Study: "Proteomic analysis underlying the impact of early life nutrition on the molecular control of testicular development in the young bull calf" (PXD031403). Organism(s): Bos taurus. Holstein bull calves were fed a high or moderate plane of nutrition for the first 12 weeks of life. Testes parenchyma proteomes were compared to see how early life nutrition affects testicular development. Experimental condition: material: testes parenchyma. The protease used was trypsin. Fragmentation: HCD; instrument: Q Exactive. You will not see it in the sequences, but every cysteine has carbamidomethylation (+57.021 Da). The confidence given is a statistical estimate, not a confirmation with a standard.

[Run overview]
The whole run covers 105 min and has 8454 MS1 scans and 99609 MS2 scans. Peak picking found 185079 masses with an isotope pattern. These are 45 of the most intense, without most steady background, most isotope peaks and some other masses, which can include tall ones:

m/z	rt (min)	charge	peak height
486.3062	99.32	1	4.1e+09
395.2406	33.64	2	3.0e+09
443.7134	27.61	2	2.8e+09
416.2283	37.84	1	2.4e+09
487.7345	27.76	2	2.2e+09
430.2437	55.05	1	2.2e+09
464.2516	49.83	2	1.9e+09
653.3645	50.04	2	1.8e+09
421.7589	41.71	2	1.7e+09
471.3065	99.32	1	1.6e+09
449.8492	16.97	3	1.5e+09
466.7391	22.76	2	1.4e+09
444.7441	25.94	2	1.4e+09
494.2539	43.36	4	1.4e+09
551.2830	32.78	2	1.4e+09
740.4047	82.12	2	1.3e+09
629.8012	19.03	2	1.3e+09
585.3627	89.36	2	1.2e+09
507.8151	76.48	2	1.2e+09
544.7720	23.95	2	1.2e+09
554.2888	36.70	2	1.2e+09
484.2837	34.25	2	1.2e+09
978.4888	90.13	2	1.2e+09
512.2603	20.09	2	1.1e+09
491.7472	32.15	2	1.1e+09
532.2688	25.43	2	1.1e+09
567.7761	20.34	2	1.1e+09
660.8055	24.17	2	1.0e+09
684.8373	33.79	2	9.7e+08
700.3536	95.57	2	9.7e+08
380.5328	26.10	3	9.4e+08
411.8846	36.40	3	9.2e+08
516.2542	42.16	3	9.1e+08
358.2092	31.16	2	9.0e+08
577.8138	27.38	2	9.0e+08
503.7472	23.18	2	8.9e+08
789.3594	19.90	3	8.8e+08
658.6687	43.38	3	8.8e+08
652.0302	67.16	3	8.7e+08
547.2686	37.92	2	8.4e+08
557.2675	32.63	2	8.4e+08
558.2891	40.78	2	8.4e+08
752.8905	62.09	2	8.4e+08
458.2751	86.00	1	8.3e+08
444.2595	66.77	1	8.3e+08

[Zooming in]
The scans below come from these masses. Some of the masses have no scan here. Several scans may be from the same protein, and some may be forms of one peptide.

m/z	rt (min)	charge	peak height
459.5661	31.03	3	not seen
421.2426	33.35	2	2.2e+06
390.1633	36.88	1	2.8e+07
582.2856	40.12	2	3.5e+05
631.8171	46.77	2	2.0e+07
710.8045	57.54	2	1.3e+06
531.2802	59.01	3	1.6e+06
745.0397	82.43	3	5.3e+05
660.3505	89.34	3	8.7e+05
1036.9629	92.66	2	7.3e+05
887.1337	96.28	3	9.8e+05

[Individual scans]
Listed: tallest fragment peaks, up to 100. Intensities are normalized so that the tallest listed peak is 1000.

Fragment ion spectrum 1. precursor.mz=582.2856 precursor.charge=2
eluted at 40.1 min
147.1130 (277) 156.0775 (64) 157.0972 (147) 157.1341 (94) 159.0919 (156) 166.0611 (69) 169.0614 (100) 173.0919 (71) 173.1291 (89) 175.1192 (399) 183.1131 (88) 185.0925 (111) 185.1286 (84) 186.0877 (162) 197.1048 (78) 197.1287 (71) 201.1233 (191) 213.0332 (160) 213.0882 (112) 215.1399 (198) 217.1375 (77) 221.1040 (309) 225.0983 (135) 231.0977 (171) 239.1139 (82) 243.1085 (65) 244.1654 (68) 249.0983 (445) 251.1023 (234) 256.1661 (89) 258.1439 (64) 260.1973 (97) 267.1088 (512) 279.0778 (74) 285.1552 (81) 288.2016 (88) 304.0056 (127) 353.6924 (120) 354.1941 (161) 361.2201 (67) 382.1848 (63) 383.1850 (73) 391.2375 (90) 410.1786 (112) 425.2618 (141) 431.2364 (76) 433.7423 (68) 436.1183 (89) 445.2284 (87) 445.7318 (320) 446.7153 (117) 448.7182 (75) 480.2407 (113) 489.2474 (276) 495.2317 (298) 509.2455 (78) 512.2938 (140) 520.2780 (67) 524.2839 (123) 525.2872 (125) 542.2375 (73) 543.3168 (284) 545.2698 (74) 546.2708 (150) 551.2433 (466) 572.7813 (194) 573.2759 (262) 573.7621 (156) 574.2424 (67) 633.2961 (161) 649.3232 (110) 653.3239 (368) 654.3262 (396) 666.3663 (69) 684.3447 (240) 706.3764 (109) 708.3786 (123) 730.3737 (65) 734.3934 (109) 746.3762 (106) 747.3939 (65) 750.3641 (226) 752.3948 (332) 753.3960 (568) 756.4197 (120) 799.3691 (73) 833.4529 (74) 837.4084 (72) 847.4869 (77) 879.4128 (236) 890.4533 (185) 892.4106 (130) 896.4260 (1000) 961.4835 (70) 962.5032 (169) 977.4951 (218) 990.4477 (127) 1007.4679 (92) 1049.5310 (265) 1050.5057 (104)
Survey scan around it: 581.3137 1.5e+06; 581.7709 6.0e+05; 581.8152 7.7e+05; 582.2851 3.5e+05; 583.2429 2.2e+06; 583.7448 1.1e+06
Possible peptides:
1. GVQETEEMLK	90%
Peak assignments: 147.1130 (y1) | 260.1973 (y2) | 391.2375 (y3) | 520.2780 (y4) | 649.3232 (y5) | 750.3641 (y6) | 879.4128 (y7) | 1007.4679 (y8) | 157.0972 (b2) | 285.1552 (b3) | 990.4477 (y8-NH3) | 495.2317 (y8-H2O++) | 573.2759 (parent-H2O++)

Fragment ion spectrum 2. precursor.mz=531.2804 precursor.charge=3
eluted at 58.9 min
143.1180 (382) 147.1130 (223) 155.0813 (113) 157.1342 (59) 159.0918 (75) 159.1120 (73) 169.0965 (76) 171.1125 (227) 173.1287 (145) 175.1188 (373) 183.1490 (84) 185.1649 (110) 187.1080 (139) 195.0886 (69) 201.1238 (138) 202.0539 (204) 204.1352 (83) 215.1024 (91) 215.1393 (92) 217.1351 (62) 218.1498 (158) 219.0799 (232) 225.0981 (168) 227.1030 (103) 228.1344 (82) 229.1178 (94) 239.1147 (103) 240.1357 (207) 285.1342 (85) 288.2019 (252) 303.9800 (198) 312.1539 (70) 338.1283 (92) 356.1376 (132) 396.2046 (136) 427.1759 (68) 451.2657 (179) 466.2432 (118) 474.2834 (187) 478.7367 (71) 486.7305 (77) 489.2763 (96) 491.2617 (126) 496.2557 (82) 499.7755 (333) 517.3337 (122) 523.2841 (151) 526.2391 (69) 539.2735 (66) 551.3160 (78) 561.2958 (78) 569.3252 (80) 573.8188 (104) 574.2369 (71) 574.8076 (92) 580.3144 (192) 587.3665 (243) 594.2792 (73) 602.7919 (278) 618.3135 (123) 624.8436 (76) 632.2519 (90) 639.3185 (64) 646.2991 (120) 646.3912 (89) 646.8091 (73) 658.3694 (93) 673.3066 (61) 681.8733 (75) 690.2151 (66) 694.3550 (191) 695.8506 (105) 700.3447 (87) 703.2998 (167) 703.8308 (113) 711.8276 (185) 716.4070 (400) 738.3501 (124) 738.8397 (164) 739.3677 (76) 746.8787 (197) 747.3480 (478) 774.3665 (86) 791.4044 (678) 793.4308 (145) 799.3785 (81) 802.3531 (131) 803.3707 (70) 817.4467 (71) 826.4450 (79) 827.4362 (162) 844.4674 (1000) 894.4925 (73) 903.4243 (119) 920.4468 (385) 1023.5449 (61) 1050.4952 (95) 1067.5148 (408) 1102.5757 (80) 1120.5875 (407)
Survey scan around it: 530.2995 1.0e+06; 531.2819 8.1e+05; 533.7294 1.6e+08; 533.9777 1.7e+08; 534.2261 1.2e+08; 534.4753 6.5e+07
Possible peptides:
1. VDEKPETFESLVAK	90%
Peak assignments: 147.1130 (y1) | 218.1498 (y2) | 159.1120 (y3++) | 517.3337 (y5) | 894.4925 (y8) | 1120.5875 (y10) | 624.8436 (y11++) | 746.8787 (y13++) | 215.1024 (b2) | 799.3785 (b7) | 201.1238 (y2-NH3) | 1102.5757 (y10-H2O) | 187.1080 (a2)
Probable second peptide in the scan: VAMSHFEPNEYIR (3+), giving 171.1125 (b2) | 175.1188 (y1) | 288.2019 (y2) | 451.2657 (y3) | 694.3550 (y5) | 791.4044 (y6) | 802.3531 (b7) | 920.4468 (y7) | 1067.5148 (y8)

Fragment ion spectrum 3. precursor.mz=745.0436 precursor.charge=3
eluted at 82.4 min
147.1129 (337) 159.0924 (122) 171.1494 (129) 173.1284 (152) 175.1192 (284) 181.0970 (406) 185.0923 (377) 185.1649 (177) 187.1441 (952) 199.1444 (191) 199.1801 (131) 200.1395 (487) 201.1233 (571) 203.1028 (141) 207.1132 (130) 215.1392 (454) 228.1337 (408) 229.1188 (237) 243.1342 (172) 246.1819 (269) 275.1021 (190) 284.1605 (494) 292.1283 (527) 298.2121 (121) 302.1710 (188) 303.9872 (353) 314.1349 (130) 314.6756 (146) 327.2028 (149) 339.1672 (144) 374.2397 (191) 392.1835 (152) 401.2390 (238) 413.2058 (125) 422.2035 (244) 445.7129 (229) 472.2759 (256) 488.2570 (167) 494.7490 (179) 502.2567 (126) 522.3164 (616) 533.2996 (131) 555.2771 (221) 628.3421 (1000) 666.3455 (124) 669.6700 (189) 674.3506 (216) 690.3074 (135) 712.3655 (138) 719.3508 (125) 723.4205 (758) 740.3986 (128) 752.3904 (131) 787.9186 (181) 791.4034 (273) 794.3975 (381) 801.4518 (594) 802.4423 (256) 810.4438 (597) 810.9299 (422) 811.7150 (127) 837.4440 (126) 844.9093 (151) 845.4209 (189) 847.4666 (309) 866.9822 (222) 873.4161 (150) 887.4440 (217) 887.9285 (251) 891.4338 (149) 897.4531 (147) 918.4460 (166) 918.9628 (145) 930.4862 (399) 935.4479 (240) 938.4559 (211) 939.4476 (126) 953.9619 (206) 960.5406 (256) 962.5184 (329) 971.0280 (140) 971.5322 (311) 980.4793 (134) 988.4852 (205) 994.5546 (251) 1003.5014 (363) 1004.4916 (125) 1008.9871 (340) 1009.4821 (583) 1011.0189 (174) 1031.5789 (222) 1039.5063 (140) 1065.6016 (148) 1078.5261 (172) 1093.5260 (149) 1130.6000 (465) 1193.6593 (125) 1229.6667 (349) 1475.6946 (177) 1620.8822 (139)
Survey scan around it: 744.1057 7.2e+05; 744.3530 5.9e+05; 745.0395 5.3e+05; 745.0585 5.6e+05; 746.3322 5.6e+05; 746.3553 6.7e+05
Possible peptides:
1. NIVAFHDFSSDLEHVPHLR	90%
Peak assignments: 175.1192 (y1) | 522.3164 (y4) | 844.9093 (y14++) | 918.4460 (y15++) | 953.9619 (y16++) | 1003.5014 (y17++) | 228.1337 (b2) | 327.2028 (b3) | 1475.6946 (b13) | 200.1395 (a2)

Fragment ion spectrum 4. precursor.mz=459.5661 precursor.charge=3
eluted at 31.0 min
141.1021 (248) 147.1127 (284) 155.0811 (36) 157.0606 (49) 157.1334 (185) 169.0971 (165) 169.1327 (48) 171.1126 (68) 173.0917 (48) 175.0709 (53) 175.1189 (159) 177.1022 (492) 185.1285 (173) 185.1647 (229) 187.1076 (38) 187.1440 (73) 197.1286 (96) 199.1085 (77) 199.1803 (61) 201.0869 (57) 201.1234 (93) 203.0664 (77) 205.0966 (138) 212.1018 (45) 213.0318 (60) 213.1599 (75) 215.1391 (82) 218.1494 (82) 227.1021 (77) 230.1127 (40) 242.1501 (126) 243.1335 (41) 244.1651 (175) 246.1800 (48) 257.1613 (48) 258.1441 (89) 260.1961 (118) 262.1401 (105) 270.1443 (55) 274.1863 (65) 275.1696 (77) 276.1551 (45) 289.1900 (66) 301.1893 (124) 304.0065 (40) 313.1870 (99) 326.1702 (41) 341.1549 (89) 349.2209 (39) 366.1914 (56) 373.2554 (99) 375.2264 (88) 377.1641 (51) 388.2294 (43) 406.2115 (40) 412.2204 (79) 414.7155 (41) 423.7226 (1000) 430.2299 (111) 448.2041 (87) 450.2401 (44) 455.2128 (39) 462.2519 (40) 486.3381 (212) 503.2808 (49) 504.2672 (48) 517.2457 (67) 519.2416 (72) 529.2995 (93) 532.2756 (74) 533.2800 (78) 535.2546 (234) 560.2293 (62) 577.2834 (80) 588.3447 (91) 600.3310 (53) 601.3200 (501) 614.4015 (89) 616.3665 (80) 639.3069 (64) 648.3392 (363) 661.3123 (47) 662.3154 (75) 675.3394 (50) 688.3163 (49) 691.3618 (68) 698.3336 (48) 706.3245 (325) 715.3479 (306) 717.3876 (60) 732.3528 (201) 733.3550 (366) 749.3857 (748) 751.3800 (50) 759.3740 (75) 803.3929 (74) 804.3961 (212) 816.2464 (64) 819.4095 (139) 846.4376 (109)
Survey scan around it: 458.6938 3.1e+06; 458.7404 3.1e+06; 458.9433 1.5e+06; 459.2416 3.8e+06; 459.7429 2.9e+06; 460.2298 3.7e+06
Possible peptides:
1. APANNPPNPEEVK	90%
Peak assignments: 147.1127 (y1) | 246.1800 (y2) | 375.2264 (y3) | 504.2672 (y4) | 601.3200 (y5) | 715.3479 (y6) | 169.0971 (b2) | 662.3154 (b7) | 698.3336 (y6-NH3) | 141.1021 (a2)

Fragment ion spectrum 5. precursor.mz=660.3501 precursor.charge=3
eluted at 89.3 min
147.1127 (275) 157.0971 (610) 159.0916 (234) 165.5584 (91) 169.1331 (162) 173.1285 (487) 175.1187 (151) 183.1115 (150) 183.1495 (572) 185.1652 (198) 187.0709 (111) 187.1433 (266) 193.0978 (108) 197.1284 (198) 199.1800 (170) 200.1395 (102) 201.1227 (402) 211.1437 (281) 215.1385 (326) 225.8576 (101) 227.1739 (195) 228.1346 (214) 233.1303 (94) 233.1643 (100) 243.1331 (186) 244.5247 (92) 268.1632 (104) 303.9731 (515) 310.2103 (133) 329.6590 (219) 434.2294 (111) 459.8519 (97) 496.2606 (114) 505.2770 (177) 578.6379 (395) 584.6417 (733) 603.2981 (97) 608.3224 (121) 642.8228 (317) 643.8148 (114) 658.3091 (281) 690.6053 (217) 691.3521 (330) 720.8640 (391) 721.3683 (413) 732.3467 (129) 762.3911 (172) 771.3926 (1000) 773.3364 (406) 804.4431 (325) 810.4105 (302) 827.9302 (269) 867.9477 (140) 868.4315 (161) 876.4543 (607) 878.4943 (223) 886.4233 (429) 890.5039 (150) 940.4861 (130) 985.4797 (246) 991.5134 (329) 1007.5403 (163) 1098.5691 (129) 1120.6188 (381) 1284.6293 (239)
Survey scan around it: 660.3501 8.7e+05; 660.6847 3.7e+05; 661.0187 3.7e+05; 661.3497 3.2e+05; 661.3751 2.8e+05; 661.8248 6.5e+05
Possible peptides:
1. VGAPLTGVGELVLDHSCVR	99%
Peak assignments: 175.1187 (y1) | 658.3091 (y5) | 329.6590 (y5++) | 773.3364 (y6) | 886.4233 (y7) | 985.4797 (y8) | 1098.5691 (y9) | 1284.6293 (y11) | 642.8228 (y11++) | 720.8640 (y13++) | 771.3926 (y14++) | 827.9302 (y15++) | 876.4543 (y16++) | 584.6417 (y16+++) | 608.3224 (y17+++) | 940.4861 (y18++) | 157.0971 (b2) | 228.1346 (b3) | 762.3911 (y14-H2O++) | 867.9477 (y16-NH3++) | 200.1395 (a3) | 721.3683 (y13++ isotope)

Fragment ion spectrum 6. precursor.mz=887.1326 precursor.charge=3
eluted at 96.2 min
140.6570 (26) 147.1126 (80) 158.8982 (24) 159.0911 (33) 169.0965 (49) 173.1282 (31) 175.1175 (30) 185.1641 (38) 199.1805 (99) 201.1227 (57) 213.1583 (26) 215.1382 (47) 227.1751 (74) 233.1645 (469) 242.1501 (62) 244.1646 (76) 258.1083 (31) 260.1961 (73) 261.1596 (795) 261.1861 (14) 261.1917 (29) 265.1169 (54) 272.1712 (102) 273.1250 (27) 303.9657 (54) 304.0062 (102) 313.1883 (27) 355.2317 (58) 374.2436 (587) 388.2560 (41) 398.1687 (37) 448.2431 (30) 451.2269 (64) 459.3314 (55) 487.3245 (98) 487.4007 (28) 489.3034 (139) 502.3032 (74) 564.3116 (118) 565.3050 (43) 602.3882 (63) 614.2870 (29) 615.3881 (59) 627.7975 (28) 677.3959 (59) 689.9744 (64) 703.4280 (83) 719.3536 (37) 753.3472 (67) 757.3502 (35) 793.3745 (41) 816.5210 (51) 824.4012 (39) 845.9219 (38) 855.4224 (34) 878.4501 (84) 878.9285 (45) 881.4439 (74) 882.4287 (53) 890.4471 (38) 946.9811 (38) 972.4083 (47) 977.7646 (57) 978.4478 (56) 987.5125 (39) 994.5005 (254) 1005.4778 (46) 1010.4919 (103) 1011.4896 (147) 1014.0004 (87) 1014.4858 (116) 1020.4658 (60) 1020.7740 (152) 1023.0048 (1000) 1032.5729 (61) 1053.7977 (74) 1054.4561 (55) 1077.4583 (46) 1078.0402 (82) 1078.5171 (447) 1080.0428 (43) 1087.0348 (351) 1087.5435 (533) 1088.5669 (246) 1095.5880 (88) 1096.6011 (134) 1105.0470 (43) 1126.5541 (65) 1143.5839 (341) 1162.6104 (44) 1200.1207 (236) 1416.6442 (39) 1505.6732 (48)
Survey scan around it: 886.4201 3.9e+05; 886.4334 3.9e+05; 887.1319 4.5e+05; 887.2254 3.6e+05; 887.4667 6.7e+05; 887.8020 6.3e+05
Possible peptides:
1. LFLLQGPEEDREAESELTITQLK	99%
Peak assignments: 147.1126 (y1) | 260.1961 (y2) | 388.2560 (y3) | 489.3034 (y4) | 602.3882 (y5) | 703.4280 (y6) | 816.5210 (y7) | 881.4439 (y15++) | 994.5005 (y17++) | 1023.0048 (y18++) | 1087.0348 (y19++) | 1143.5839 (y20++) | 1200.1207 (y21++) | 261.1596 (b2) | 374.2436 (b3) | 487.3245 (b4) | 615.3881 (b5) | 1014.0004 (y18-H2O++) | 1014.4858 (y18-NH3++) | 1078.0402 (y19-H2O++) | 1078.5171 (y19-NH3++) | 233.1645 (a2) | 459.3314 (a4) | 199.1805 (LL-CO internal) | 215.1382 (LT internal) | 227.1751 (LL internal) | 242.1501 (LQ internal) | 355.2317 (LLQ internal) | 502.3032 (FLLQ internal) | 1087.5435 (y19++ isotope)

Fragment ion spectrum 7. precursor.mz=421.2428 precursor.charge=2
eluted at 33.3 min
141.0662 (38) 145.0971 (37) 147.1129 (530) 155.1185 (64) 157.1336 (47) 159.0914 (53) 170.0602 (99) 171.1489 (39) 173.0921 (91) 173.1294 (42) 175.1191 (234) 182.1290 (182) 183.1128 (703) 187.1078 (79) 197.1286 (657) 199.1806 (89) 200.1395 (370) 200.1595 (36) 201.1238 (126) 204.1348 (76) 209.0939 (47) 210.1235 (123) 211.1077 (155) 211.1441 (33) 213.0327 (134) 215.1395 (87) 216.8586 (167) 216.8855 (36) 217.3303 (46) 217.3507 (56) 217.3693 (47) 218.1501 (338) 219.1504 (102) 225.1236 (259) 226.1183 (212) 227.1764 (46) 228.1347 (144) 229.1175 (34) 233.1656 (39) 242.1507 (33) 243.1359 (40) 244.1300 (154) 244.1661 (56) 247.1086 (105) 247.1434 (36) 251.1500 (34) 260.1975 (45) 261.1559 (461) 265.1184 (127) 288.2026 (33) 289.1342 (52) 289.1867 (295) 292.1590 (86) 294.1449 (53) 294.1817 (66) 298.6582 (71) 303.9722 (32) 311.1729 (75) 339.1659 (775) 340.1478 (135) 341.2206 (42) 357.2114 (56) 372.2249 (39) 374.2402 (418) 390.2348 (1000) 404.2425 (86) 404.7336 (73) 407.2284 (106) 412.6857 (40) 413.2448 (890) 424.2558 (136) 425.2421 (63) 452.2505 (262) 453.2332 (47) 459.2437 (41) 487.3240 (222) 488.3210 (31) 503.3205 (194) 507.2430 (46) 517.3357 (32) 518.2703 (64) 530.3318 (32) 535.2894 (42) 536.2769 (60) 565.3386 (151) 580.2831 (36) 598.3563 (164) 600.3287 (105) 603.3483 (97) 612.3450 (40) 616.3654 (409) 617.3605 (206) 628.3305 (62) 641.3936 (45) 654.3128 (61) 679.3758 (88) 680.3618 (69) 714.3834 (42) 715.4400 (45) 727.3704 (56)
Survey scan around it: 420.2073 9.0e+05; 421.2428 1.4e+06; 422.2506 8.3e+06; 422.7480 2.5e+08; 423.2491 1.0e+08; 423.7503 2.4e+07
Possible peptides: not identified

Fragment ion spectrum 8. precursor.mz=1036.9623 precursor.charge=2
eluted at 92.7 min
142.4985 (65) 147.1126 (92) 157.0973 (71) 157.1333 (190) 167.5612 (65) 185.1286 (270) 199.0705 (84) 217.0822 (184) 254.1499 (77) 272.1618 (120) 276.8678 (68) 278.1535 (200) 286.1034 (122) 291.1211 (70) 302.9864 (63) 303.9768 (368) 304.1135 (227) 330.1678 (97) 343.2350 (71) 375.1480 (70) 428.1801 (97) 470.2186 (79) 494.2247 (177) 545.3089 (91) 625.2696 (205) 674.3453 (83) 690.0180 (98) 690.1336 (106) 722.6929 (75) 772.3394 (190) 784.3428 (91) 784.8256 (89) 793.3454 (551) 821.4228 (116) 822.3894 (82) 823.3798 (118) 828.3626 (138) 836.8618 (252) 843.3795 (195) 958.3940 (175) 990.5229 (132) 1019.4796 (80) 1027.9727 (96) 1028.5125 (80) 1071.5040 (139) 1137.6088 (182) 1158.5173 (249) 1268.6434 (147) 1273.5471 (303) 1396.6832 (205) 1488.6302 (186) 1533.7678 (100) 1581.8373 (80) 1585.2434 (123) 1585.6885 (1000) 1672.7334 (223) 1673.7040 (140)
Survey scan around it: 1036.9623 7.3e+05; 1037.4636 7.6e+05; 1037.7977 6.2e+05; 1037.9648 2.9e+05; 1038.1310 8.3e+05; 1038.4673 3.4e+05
Possible peptides:
1. ALSESPSQDSLDAFMSEMK	99%
Peak assignments: 147.1126 (y1) | 278.1535 (y2) | 494.2247 (y4) | 625.2696 (y5) | 772.3394 (y6) | 843.3795 (y7) | 958.3940 (y8) | 1071.5040 (y9) | 1158.5173 (y10) | 1273.5471 (y11) | 1488.6302 (y13) | 1585.6885 (y14) | 793.3454 (y14++) | 1672.7334 (y15) | 836.8618 (y15++) | 185.1286 (b2) | 272.1618 (b3) | 784.3428 (y14-H2O++) | 784.8256 (y14-NH3++) | 828.3626 (y15-NH3++) | 254.1499 (b3-H2O) | 470.2186 (b5-H2O) | 157.1333 (a2) | 1027.9727 (parent-H2O++) | 199.0705 (SE-H2O internal) | 217.0822 (SE internal) | 286.1034 (SES-H2O internal) | 304.1135 (SES internal) | 330.1678 (LSE internal) | 428.1801 (PSQD internal)

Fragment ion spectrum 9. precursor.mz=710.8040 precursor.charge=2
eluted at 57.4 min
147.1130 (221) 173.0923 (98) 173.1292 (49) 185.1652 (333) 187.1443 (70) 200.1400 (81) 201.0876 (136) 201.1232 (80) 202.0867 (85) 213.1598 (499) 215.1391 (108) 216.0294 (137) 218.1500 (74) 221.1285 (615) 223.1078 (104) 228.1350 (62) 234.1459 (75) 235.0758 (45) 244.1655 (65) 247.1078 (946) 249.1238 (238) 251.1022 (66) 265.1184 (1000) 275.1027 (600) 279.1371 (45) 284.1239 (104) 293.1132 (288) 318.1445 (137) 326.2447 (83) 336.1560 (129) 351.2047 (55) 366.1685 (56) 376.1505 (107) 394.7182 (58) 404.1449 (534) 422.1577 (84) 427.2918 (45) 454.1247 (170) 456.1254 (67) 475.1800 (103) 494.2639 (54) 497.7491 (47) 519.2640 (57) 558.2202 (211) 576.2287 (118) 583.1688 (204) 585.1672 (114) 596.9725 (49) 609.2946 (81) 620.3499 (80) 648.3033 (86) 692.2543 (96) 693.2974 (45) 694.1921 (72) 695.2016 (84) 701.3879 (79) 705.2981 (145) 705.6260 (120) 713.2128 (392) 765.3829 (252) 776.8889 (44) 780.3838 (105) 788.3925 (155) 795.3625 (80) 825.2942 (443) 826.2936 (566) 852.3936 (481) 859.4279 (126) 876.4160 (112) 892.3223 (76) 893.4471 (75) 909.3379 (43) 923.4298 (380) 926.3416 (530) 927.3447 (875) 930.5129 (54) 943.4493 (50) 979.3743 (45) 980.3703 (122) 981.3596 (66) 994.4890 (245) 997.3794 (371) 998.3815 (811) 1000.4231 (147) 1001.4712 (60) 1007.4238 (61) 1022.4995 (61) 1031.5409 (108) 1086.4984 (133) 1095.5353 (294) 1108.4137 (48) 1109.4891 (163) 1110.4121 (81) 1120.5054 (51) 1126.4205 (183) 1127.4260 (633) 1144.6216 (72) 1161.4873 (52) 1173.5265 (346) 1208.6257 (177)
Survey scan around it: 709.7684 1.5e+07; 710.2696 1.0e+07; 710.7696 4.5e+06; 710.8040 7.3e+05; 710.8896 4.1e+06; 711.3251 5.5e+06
Possible peptides:
1. MDSYAQDMHPPK at M+1	40%
Peak assignments: 147.1130 (y1) | 244.1655 (y2) | 852.3936 (y7) | 923.4298 (y8) | 1086.4984 (y9) | 1173.5265 (y10)

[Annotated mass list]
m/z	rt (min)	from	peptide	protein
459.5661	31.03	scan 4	APANNPPNPEEVK	SLC4A1AP
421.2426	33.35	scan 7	unknown	-
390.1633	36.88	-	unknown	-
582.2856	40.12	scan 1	GVQETEEMLK	MUL1
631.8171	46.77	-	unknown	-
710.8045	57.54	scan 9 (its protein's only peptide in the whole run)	MDSYAQDMHPPK at M+1 (only a guess)	JPH3, if the peptide is right (rests on one peptide)
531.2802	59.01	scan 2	VDEKPETFESLVAK	SLC4A1AP
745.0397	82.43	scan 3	NIVAFHDFSSDLEHVPHLR	PRELP
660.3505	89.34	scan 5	VGAPLTGVGELVLDHSCVR	MUL1
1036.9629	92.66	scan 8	ALSESPSQDSLDAFMSEMK	SLC4A1AP
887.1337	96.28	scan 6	LFLLQGPEEDREAESELTITQLK	SLC4A1AP

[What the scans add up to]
- Scans 1 and 5: 2 peptides of Mitochondrial ubiquitin ligase activator of NFKB 1 (MUL1, E1BGD5). These scans cover residues 181-209 of its 350 residues.
- Scans 2, 4, 6 and 8: 4 peptides of Solute carrier family 4 member 1 adaptor protein (SLC4A1AP, F1MR50). These scans cover residues 35-47, 216-238, 437-450 and 471-489 of its 741 residues.